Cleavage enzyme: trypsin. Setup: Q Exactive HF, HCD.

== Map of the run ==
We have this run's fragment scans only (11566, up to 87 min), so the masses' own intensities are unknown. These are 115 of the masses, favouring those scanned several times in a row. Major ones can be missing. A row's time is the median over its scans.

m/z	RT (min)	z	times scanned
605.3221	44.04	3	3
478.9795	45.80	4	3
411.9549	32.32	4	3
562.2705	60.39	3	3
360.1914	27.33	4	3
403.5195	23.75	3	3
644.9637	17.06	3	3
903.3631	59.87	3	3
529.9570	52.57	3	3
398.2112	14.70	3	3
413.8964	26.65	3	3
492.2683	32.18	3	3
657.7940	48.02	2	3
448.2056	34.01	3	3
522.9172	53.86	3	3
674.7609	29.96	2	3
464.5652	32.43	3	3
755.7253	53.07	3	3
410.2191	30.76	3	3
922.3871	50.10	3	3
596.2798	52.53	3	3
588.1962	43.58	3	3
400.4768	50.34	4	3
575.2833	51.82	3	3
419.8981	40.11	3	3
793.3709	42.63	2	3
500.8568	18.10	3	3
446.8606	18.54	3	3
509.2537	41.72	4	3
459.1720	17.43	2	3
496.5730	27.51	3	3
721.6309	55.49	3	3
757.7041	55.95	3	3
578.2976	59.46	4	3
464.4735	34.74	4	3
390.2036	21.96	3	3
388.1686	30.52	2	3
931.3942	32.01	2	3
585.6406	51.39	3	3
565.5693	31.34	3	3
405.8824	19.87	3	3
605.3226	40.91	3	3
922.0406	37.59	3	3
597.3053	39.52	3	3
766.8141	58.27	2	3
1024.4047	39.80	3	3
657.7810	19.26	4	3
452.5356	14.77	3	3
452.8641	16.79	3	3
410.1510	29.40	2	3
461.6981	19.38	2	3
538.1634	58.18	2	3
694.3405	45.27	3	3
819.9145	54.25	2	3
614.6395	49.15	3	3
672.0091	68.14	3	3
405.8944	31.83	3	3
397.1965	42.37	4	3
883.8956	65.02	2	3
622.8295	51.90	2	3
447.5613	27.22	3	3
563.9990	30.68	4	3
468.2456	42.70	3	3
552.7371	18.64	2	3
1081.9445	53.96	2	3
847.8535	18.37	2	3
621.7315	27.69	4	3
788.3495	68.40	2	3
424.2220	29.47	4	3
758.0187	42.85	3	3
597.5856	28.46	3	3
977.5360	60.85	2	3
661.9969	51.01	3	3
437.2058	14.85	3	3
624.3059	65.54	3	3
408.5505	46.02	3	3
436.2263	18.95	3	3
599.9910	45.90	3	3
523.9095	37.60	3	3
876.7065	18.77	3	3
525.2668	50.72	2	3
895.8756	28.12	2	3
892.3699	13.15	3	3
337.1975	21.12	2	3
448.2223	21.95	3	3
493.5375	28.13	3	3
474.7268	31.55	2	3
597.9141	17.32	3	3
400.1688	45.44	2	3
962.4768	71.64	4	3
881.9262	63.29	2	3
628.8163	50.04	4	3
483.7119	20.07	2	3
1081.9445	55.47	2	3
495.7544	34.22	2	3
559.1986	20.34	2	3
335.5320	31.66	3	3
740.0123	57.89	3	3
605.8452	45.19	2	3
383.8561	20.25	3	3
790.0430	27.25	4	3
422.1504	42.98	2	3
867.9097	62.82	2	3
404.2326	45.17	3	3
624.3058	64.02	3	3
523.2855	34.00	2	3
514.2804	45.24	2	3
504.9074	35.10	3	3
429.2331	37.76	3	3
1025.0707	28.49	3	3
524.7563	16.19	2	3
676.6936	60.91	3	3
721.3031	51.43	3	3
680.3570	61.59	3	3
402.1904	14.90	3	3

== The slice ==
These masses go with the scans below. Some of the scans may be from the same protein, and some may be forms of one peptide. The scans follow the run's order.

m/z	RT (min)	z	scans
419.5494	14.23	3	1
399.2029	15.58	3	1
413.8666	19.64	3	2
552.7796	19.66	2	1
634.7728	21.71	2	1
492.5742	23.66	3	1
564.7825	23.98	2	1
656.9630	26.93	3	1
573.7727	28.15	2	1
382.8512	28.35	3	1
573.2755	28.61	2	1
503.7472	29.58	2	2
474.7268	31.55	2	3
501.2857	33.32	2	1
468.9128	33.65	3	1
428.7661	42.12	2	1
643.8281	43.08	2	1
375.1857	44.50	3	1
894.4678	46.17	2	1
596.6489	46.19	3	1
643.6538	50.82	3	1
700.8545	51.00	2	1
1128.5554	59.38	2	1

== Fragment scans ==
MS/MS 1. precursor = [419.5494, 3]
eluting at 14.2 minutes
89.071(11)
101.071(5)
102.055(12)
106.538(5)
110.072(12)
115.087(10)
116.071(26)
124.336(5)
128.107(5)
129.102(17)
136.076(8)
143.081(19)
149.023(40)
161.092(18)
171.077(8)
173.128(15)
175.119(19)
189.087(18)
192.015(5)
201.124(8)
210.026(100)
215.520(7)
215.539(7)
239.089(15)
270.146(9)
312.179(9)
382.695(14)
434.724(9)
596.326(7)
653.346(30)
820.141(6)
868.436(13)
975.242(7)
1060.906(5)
Top candidate: STVTSQGGQVHR
Match confidence: very high
Fragment assignments:
101.071  Imm-Q
110.072  Imm-H
161.092  a(2)
171.077  b(2)-H2O
175.119  y(1)
189.087  b(2)
270.146  b(3)-H2O
312.179  y(2)
382.695  y(7)-NH3^2
434.724  y(8)^2
596.326  y(5)
653.346  y(6)
868.436  y(8)

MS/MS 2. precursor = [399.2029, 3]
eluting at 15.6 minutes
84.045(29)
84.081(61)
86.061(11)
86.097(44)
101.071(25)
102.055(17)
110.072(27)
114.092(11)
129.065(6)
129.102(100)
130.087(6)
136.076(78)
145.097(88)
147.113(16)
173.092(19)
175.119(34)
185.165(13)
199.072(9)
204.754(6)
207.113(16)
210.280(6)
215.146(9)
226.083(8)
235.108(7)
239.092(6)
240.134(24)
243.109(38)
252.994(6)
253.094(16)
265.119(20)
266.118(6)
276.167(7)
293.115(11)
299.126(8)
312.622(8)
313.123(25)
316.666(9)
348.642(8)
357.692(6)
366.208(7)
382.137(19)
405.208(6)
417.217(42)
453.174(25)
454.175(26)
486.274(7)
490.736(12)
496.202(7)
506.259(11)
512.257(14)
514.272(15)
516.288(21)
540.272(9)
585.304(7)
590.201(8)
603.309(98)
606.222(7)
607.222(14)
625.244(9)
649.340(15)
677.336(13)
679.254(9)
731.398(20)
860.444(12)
Top candidate: TAYEKPTTER
Match confidence: very high
Fragment assignments:
84.045  Imm-E-H2O
84.081  Imm-K-NH3
102.055  Imm-E
136.076  Imm-Y
145.097  a(2)
173.092  b(2)
175.119  y(1)
357.692  y(6)-NH3^2
366.208  y(6)^2
405.208  y(3)
506.259  y(4)
512.257  y(8)^2
585.304  y(5)-H2O
603.309  y(5)
731.398  y(6)
860.444  y(7)

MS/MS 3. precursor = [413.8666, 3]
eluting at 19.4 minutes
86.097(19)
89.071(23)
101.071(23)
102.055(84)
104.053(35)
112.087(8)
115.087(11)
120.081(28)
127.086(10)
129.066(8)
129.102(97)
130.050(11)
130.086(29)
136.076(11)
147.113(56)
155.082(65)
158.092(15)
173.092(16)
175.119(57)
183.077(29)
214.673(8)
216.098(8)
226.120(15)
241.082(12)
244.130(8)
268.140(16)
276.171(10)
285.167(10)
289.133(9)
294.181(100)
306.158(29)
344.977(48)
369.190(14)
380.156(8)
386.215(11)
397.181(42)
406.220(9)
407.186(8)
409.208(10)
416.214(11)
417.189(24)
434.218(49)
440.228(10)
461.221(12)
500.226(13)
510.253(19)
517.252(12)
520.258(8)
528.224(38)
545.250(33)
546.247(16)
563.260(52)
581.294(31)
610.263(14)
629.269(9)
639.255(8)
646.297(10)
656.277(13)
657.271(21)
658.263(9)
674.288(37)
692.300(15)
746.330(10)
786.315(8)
Top candidate: EATNDKATDFK
Match confidence: very high
Fragment assignments:
102.055  a(1)
120.081  Imm-F
129.102  y(1)-H2O
130.086  y(1)-NH3
147.113  y(1)
173.092  a(2)
183.077  b(2)-H2O
276.171  y(2)-H2O
294.181  y(2)
407.186  b(8)-H2O^2
409.208  y(3)
416.214  internal-DKAT
461.221  y(8)-NH3^2
510.253  y(4)
520.258  y(9)^2
581.294  y(5)
Looks chimeric with: QREMEEQMR [z=3] - y(1) 175.119, b(2) 285.167, y(2) 306.158, y(3) 434.218, b(4) 545.250, y(4) 563.260, b(5) 674.288, y(5) 692.300

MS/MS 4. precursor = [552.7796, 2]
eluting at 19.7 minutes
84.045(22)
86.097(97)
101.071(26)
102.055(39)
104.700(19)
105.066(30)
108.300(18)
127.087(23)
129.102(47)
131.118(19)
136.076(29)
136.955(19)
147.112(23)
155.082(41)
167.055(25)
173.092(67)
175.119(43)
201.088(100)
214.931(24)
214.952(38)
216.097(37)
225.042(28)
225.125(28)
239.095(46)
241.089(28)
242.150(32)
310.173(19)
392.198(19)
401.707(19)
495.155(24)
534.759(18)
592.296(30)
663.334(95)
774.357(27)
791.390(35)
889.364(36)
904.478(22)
Top candidate: AELQATGSEAK
Match confidence: very high
Fragment assignments:
84.045  Imm-E-H2O
86.097  Imm-L/I
101.071  Imm-Q
102.055  Imm-E
129.102  y(1)-H2O
147.112  y(1)
173.092  a(2)
201.088  b(2)
592.296  y(6)
663.334  y(7)
774.357  y(8)-NH3
791.390  y(8)
904.478  y(9)

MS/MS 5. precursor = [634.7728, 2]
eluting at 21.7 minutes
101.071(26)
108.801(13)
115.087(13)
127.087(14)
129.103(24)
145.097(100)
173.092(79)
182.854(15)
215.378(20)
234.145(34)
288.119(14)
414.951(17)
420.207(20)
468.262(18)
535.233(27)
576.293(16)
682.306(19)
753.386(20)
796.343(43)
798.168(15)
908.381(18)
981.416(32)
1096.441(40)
Top candidate: TADGQNFDADSK
Match confidence: very high
Fragment assignments:
101.071  Imm-Q
129.103  y(1)-H2O
145.097  a(2)
173.092  b(2)
234.145  y(2)
288.119  b(3)
420.207  y(4)
535.233  y(5)
682.306  y(6)
796.343  y(7)
981.416  y(9)
1096.441  y(10)

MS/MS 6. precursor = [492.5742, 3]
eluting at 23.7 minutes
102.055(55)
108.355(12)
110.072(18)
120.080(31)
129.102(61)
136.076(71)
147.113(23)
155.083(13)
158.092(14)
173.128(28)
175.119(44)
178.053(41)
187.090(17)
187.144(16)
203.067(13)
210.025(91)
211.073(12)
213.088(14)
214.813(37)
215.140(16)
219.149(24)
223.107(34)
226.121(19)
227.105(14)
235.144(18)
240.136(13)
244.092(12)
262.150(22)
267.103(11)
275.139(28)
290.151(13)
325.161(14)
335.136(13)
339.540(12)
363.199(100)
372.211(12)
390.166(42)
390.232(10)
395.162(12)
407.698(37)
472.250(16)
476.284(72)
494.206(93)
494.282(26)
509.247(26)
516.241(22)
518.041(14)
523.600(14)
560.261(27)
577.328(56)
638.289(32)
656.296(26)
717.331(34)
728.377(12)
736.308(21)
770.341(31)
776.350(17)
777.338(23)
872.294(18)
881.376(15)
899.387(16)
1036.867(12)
Top candidate: EGRPSENETLTSR
Match confidence: very high
Fragment assignments:
102.055  a(1)
158.092  y(1)-NH3
175.119  y(1)
262.150  y(2)
325.161  b(3)-H2O
363.199  y(3)
476.284  y(4)
509.247  b(5)-H2O
577.328  y(5)
638.289  b(6)-H2O
656.296  b(6)
770.341  b(7)
881.376  b(8)-H2O
899.387  b(8)

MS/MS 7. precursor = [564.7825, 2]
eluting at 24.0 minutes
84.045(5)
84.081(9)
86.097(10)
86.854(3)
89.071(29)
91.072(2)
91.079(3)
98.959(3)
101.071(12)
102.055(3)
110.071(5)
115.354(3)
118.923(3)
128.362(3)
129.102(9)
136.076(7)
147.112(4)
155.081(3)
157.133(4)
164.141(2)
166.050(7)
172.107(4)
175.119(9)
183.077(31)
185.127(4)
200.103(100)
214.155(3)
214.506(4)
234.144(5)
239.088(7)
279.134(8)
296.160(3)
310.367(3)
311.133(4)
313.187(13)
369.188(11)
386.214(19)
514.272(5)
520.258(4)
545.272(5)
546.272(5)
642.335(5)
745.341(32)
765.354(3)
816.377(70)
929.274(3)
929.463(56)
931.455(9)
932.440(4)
Top candidate: AQIACQQPNR
Match confidence: very high
Fragment assignments:
84.045  Imm-Q-NH3
86.097  Imm-L/I
101.071  Imm-Q
157.133  internal-IA-CO
172.107  a(2)
175.119  y(1)
183.077  b(2)-NH3
185.127  internal-IA
200.103  b(2)
296.160  b(3)-NH3
313.187  b(3)
369.188  y(3)-NH3
386.214  y(3)
514.272  y(4)
642.335  y(5)
745.341  y(6)
816.377  y(7)
929.463  y(8)

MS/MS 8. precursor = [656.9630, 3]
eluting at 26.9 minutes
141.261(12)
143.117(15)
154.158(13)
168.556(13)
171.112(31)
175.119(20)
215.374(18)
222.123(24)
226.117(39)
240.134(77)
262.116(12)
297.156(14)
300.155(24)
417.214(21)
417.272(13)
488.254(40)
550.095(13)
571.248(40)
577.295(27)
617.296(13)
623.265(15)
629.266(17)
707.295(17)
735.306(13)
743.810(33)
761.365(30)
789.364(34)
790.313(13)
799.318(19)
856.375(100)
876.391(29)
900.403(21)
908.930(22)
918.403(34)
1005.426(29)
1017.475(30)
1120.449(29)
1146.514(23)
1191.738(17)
Top candidate: EKPQASGHDEESWAQNR
Match confidence: high
Fragment assignments:
175.119  y(1)
240.134  b(2)-H2O
297.156  internal-PQA
417.214  y(3)
488.254  y(4)
571.248  y(15)^3
735.306  y(13)-NH3^2
743.810  y(13)^2
761.365  y(6)
799.318  y(14)-NH3^2
856.375  y(15)^2

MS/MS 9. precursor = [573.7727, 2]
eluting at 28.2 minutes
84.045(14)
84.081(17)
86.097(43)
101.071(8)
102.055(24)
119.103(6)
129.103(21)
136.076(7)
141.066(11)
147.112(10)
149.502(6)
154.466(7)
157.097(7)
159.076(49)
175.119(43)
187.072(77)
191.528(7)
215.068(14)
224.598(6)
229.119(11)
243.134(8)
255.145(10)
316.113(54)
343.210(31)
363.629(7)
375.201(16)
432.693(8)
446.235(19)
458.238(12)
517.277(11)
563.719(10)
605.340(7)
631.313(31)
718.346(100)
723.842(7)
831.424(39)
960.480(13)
Top candidate: DAELSNAAAER
Match confidence: very high
Fragment assignments:
84.045  Imm-E-H2O
86.097  Imm-L/I
102.055  Imm-E
159.076  a(2)
175.119  y(1)
187.072  b(2)
243.134  internal-EL
316.113  b(3)
375.201  y(3)
446.235  y(4)
517.277  y(5)
631.313  y(6)
718.346  y(7)
831.424  y(8)
960.480  y(9)

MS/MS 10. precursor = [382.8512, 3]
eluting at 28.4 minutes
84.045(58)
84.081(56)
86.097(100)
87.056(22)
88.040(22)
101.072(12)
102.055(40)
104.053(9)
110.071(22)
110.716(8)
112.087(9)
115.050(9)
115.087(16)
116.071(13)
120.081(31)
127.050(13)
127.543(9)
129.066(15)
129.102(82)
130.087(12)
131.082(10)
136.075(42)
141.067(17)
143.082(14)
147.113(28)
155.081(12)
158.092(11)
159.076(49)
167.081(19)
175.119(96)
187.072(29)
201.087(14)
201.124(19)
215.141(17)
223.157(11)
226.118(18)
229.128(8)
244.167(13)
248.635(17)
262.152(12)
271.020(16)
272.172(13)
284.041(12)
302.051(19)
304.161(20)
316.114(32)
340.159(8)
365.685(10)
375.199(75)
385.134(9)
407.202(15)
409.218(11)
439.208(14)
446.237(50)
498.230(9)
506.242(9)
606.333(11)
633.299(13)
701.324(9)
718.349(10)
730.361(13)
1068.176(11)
Same neutral mass as scan 9, at another charge and at about the same time. The peaks in common include that scan's b(2), b(3), y(1), y(3), y(4) and y(7).
Top candidate: DAELSNAAAER
Match confidence: very high
Fragment assignments:
84.045  Imm-E-H2O
86.097  Imm-L/I
87.056  Imm-N
88.040  a(1)
102.055  Imm-E
112.087  Imm-R-NH3
158.092  y(1)-NH3
159.076  a(2)
175.119  y(1)
187.072  b(2)
304.161  y(2)
316.114  b(3)
375.199  y(3)
446.237  y(4)
718.349  y(7)

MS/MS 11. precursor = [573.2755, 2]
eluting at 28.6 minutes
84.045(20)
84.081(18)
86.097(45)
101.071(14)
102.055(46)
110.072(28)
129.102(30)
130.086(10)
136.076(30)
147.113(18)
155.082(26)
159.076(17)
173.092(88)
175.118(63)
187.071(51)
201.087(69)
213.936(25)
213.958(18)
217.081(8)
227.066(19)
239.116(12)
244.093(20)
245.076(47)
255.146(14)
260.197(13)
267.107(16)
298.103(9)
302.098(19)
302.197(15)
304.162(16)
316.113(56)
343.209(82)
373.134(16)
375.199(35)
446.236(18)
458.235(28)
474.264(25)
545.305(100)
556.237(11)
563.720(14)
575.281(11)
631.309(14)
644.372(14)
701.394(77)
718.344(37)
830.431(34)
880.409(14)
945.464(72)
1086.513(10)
Top candidate: AEDEGVAVAER
Match confidence: very high
Fragment assignments:
84.045  Imm-E-H2O
102.055  Imm-E
159.076  internal-EG-CO
173.092  a(2)
175.118  y(1)
187.071  internal-EG
201.087  b(2)
217.081  internal-ED-CO
227.066  internal-ED-H2O
245.076  internal-ED
298.103  b(3)-H2O
302.098  internal-DEG
304.162  y(2)
316.113  b(3)
375.199  y(3)
474.264  y(4)
545.305  y(5)
644.372  y(6)
701.394  y(7)
830.431  y(8)
945.464  y(9)

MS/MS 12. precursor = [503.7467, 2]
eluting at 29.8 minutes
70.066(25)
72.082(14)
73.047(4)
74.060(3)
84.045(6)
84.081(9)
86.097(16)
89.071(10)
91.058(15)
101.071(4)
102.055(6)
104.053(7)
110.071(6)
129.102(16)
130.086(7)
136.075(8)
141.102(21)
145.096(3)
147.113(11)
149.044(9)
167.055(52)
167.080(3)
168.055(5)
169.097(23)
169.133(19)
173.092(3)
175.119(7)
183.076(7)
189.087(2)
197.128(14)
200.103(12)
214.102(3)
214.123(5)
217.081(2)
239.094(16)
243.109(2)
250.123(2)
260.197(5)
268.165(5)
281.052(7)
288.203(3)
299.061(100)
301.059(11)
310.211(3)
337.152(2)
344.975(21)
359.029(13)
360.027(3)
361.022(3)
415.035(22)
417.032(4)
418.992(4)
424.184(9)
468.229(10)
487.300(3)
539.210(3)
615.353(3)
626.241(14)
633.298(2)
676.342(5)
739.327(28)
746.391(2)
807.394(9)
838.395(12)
Top candidate: AQMTADEIK
Match confidence: high
Fragment assignments:
74.060  Imm-T
84.045  Imm-E-H2O
84.081  Imm-K-NH3
86.097  Imm-L/I
101.071  Imm-Q
102.055  Imm-E
104.053  Imm-M
129.102  y(1)-H2O
130.086  y(1)-NH3
147.113  y(1)
183.076  b(2)-NH3
200.103  b(2)
260.197  y(2)
468.229  y(8)^2
807.394  y(7)

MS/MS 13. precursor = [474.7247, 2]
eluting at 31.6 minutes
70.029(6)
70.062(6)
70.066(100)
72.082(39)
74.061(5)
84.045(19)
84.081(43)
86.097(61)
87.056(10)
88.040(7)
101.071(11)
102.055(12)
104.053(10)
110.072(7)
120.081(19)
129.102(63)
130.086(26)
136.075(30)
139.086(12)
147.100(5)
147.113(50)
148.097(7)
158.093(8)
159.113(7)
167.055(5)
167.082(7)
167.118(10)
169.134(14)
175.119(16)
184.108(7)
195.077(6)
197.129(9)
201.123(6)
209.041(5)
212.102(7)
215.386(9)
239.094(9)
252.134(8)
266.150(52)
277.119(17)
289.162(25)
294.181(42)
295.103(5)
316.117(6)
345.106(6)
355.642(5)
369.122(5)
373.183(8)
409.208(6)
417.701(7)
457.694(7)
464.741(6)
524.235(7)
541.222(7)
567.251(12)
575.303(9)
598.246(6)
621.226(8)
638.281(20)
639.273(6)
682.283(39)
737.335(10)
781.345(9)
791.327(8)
Top candidate: NPVNDDFK
Match confidence: very high
Fragment assignments:
70.066  Imm-P
72.082  Imm-V
84.081  Imm-K-NH3
87.056  a(1)
88.040  Imm-D
120.081  Imm-F
129.102  y(1)-H2O
130.086  y(1)-NH3
147.113  y(1)
184.108  a(2)
195.077  b(2)-NH3
212.102  b(2)
294.181  y(2)
345.106  internal-NDD
409.208  y(3)
417.701  y(7)^2
524.235  y(4)
541.222  internal-PVNDD
638.281  y(5)

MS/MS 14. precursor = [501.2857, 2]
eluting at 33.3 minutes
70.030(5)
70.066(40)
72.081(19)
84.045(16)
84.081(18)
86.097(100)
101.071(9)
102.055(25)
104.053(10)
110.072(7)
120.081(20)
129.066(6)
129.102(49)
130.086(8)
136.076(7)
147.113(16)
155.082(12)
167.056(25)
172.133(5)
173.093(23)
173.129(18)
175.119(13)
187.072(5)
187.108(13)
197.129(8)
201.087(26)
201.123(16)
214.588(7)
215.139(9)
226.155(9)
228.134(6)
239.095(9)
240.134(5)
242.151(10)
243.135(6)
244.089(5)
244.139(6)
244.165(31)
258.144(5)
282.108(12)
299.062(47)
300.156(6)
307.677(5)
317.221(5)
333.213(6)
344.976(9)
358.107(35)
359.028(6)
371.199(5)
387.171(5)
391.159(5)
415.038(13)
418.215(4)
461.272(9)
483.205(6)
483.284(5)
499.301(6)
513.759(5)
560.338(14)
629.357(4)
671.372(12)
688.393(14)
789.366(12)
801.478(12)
Top candidate: AEIQVQSVK
Match confidence: very high
Fragment assignments:
72.081  Imm-V
84.045  Imm-E-H2O
84.081  Imm-K-NH3
86.097  Imm-L/I
101.071  Imm-Q
102.055  Imm-E
129.102  y(1)-H2O
130.086  y(1)-NH3
147.113  y(1)
173.093  a(2)
201.087  b(2)
333.213  y(3)
461.272  y(4)
560.338  y(5)
671.372  y(6)-NH3
688.393  y(6)
801.478  y(7)

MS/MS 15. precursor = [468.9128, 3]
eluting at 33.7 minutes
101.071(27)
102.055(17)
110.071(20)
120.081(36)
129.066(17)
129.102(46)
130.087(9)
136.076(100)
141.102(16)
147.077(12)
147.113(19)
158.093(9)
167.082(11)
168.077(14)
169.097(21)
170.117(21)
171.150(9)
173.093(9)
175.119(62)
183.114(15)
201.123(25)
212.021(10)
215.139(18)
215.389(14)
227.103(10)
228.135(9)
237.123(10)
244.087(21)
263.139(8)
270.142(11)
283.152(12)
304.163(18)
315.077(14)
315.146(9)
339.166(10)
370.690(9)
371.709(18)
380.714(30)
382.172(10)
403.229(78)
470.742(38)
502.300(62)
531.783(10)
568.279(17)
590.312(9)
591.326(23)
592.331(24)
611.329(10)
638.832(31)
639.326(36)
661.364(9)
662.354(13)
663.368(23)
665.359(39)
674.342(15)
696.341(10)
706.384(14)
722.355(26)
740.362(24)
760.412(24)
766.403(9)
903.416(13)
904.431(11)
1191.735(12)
Top candidate: GAGRPEATYVVER
Match confidence: very high
Fragment assignments:
101.071  a(2)
102.055  Imm-E
129.066  b(2)
136.076  Imm-Y
158.093  a(3)
168.077  b(3)-H2O
173.093  internal-AT
175.119  y(1)
227.103  internal-PE
263.139  internal-YV
304.163  y(2)
370.690  b(8)^2
403.229  y(3)
502.300  y(4)
568.279  b(6)
638.832  y(11)^2
639.326  b(7)
665.359  y(5)
674.342  y(12)^2
722.355  b(8)-H2O
740.362  b(8)
766.403  y(6)
903.416  b(9)

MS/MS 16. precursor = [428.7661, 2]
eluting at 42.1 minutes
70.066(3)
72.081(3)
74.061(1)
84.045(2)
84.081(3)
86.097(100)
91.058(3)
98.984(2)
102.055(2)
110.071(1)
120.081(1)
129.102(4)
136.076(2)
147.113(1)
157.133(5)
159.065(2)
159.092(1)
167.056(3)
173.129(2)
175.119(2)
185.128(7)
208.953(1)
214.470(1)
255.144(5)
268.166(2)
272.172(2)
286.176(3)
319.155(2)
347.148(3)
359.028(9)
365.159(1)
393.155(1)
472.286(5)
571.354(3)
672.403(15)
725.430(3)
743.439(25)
Top candidate: IATVLSPR
Match confidence: moderate
Alternatives: ITAVLSPR [very low]
Fragment assignments under the best match:
70.066  Imm-P
72.081  Imm-V
74.061  Imm-T
86.097  Imm-L/I
157.133  a(2)
175.119  y(1)
185.128  b(2)
255.144  y(2)-NH3
268.166  b(3)-H2O
272.172  y(2)
286.176  b(3)
472.286  y(4)
571.354  y(5)
672.403  y(6)
725.430  y(7)-H2O
743.439  y(7)

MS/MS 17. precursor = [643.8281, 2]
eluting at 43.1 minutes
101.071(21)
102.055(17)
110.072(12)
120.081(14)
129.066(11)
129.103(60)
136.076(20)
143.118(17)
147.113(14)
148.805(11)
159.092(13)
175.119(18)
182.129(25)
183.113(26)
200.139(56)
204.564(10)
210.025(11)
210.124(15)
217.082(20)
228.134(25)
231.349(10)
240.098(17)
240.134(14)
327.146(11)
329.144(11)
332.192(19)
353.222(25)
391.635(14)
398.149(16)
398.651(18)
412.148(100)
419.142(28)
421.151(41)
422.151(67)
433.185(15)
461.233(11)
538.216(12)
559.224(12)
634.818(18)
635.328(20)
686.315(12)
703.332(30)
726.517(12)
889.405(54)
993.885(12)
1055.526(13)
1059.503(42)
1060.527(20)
Top candidate: QVGIWNQEGQK
Match confidence: very high
Fragment assignments:
101.071  a(1)
102.055  Imm-E
129.103  y(1)-H2O
147.113  y(1)
159.092  Imm-W
200.139  a(2)
210.124  b(2)-H2O
228.134  b(2)
332.192  y(3)
461.233  y(4)
634.818  precursor-H2O^2
686.315  y(6)-NH3
703.332  y(6)
889.405  y(7)
1059.503  y(9)

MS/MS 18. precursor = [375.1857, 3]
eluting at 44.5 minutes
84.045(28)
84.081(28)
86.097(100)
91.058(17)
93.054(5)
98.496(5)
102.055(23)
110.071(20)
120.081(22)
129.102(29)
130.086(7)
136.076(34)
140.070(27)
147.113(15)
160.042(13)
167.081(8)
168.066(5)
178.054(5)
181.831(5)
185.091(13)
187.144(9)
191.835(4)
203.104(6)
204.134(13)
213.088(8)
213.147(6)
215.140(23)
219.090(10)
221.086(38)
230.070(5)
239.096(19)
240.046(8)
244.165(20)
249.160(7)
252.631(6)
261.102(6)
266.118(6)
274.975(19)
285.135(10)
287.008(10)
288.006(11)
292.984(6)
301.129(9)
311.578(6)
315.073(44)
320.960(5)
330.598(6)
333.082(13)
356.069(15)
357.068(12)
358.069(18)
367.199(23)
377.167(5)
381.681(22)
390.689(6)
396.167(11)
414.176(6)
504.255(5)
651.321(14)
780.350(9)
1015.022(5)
Top candidate: ETLEFHYGK
Match confidence: very high
Fragment assignments:
84.045  Imm-E-H2O
84.081  Imm-K-NH3
86.097  Imm-L/I
102.055  a(1)
110.071  Imm-H
120.081  Imm-F
129.102  y(1)-H2O
130.086  y(1)-NH3
136.076  Imm-Y
147.113  y(1)
203.104  a(2)
204.134  y(2)
213.088  b(2)-H2O
252.631  y(4)^2
367.199  y(3)
381.681  y(6)-H2O^2
390.689  y(6)^2
396.167  internal-EFH-H2O
414.176  internal-EFH
504.255  y(4)
651.321  y(5)

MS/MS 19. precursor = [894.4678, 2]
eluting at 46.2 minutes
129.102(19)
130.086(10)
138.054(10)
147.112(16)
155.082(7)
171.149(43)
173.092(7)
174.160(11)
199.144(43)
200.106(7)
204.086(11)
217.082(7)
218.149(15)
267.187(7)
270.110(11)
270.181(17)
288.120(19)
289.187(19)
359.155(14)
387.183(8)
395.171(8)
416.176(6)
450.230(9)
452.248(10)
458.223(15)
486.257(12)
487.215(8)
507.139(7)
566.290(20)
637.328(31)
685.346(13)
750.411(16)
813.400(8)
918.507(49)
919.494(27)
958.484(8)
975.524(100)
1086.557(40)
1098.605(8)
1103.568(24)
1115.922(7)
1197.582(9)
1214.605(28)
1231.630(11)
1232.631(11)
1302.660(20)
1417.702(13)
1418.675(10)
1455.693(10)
Top candidate: VVATDAQQGPALANYAAK
Match confidence: very high
Fragment assignments:
129.102  y(1)-H2O
130.086  y(1)-NH3
147.112  y(1)
155.082  internal-GP
171.149  a(2)
173.092  internal-AT
199.144  b(2)
217.082  internal-TD
218.149  y(2)
270.110  internal-ATD-H2O
270.181  b(3)
288.120  internal-ATD
289.187  y(3)
359.155  internal-ATDA
387.183  internal-VATD
416.176  internal-TDAQ
452.248  y(4)
486.257  b(5)
566.290  y(5)
637.328  y(6)
685.346  b(7)
750.411  y(7)
813.400  b(8)
918.507  y(9)
958.484  y(10)-NH3
975.524  y(10)
1086.557  y(11)-NH3
1103.568  y(11)
1214.605  y(12)-NH3
1231.630  y(12)
1232.631  y(12)+i
1302.660  y(13)
1417.702  y(14)

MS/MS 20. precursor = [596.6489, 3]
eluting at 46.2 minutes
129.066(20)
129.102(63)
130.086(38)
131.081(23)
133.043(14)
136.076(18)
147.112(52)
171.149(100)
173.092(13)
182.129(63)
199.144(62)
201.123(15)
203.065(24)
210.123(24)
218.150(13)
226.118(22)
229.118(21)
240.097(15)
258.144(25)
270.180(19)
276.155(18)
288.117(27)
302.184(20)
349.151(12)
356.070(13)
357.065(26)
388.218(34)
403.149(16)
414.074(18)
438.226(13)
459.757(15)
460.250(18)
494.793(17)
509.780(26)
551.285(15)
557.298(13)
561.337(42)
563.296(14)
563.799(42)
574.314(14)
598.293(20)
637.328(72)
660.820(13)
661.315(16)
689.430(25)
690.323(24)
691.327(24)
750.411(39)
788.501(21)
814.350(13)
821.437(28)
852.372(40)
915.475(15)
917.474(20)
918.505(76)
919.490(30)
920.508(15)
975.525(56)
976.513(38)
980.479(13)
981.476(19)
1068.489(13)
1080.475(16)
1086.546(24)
The same neutral mass as scan 19, at another charge and at about the same time. The peaks in common include scan 19's b(2), b(3), y(1), y(2), y(6), y(7), y(9) and y(10).
Top candidate: VVATDAQQGPALANYAAK
Match confidence: very high
Fragment assignments:
129.102  y(1)-H2O
130.086  y(1)-NH3
136.076  Imm-Y
147.112  y(1)
171.149  a(2)
199.144  b(2)
201.123  y(2)-NH3
218.150  y(2)
226.118  internal-GPA
270.180  b(3)
288.117  internal-ATD
349.151  internal-ANY
459.757  y(9)^2
557.298  b(6)
637.328  y(6)
750.411  y(7)
821.437  y(8)
918.505  y(9)
975.525  y(10)
1086.546  y(11)-NH3

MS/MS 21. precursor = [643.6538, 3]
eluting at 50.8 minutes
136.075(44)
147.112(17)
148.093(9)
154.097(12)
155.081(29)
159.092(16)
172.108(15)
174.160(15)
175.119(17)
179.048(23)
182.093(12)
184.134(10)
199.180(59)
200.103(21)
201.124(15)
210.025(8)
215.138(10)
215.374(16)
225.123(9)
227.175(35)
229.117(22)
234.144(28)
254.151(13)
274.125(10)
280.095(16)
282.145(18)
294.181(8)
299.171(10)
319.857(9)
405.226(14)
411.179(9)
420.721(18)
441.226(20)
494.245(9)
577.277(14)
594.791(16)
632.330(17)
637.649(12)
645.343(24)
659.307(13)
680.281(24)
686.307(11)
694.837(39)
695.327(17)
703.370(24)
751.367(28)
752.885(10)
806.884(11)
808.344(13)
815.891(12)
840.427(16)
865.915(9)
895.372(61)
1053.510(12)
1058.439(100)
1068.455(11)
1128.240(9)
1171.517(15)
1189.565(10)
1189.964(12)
Top candidate: QAVELAESNFHAAANAASK
Match confidence: very high
Fragment assignments:
147.112  y(1)
172.108  a(2)
182.093  b(2)-H2O
200.103  b(2)
234.144  y(2)
282.145  b(3)-NH3
299.171  b(3)
420.721  y(9)^2
494.245  y(10)^2
594.791  y(12)^2
632.330  y(7)
637.649  precursor-H2O^3
659.307  y(13)^2
686.307  y(14)-NH3^2
694.837  y(14)^2
703.370  y(8)
751.367  y(15)^2
806.884  y(16)-H2O^2
815.891  y(16)^2
840.427  y(9)

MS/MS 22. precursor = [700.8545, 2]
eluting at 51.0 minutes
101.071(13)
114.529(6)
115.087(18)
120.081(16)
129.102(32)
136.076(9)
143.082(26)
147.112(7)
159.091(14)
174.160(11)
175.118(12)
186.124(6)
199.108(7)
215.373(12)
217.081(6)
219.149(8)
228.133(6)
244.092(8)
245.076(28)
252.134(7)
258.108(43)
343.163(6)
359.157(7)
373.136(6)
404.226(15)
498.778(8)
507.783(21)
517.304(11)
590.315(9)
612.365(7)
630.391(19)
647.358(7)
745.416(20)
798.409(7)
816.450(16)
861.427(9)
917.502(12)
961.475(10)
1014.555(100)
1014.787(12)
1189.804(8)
Top candidate: AADEPTADLLTQR
Match confidence: very high
Fragment assignments:
101.071  Imm-Q
115.087  a(2)
143.082  b(2)
175.118  y(1)
199.108  internal-PT
217.081  internal-DE-CO
245.076  internal-DE
258.108  b(3)
404.226  y(3)
498.778  y(9)-H2O^2
507.783  y(9)^2
517.304  y(4)
630.391  y(5)
745.416  y(6)
816.450  y(7)
917.502  y(8)
1014.555  y(9)

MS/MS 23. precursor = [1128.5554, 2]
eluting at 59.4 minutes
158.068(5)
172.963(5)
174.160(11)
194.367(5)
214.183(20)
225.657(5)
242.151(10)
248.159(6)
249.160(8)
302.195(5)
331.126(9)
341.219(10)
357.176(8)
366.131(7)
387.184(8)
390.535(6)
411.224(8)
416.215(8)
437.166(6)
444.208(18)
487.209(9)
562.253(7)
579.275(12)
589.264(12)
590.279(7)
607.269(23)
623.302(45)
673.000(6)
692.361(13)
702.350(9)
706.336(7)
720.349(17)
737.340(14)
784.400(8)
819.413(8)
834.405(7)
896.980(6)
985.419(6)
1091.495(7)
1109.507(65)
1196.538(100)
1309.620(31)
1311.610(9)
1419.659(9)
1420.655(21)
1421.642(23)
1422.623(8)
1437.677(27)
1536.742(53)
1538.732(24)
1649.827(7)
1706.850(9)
Top candidate: IYSDAGIVQISPSSTNPDYTK
Match confidence: very high
Fragment assignments:
242.151  internal-QI
248.159  y(2)
249.160  a(2)
341.219  internal-IVQ
357.176  internal-DAGI
411.224  y(3)
437.166  internal-YSDA
487.209  internal-PSSTN
579.275  a(6)
589.264  b(6)-H2O
607.269  b(6)
623.302  y(5)
692.361  a(7)
702.350  b(7)-H2O
720.349  b(7)
737.340  y(6)
819.413  b(8)
1091.495  y(10)-H2O
1109.507  y(10)
1196.538  y(11)
1309.620  y(12)
1419.659  y(13)-H2O
1420.655  y(13)-NH3
1437.677  y(13)
1536.742  y(14)
1649.827  y(15)
1706.850  y(16)

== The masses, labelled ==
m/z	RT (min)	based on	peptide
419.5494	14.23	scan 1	STVTSQGGQVHR
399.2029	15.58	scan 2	TAYEKPTTER
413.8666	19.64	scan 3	EATNDKATDFK
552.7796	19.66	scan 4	AELQATGSEAK
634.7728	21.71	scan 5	TADGQNFDADSK
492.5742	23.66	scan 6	EGRPSENETLTSR
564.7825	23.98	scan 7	AQIACQQPNR
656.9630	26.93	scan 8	EKPQASGHDEESWAQNR
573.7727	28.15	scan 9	DAELSNAAAER
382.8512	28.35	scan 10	DAELSNAAAER
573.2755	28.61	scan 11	AEDEGVAVAER
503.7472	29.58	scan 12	AQMTADEIK
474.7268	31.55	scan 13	NPVNDDFK
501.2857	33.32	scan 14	AEIQVQSVK
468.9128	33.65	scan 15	GAGRPEATYVVER
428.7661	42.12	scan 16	IATVLSPR (uncertain)
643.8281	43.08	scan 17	QVGIWNQEGQK
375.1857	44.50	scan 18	ETLEFHYGK
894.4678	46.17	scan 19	VVATDAQQGPALANYAAK
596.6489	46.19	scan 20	VVATDAQQGPALANYAAK
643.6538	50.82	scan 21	QAVELAESNFHAAANAASK
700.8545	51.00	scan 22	AADEPTADLLTQR
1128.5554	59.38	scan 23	IYSDAGIVQISPSSTNPDYTK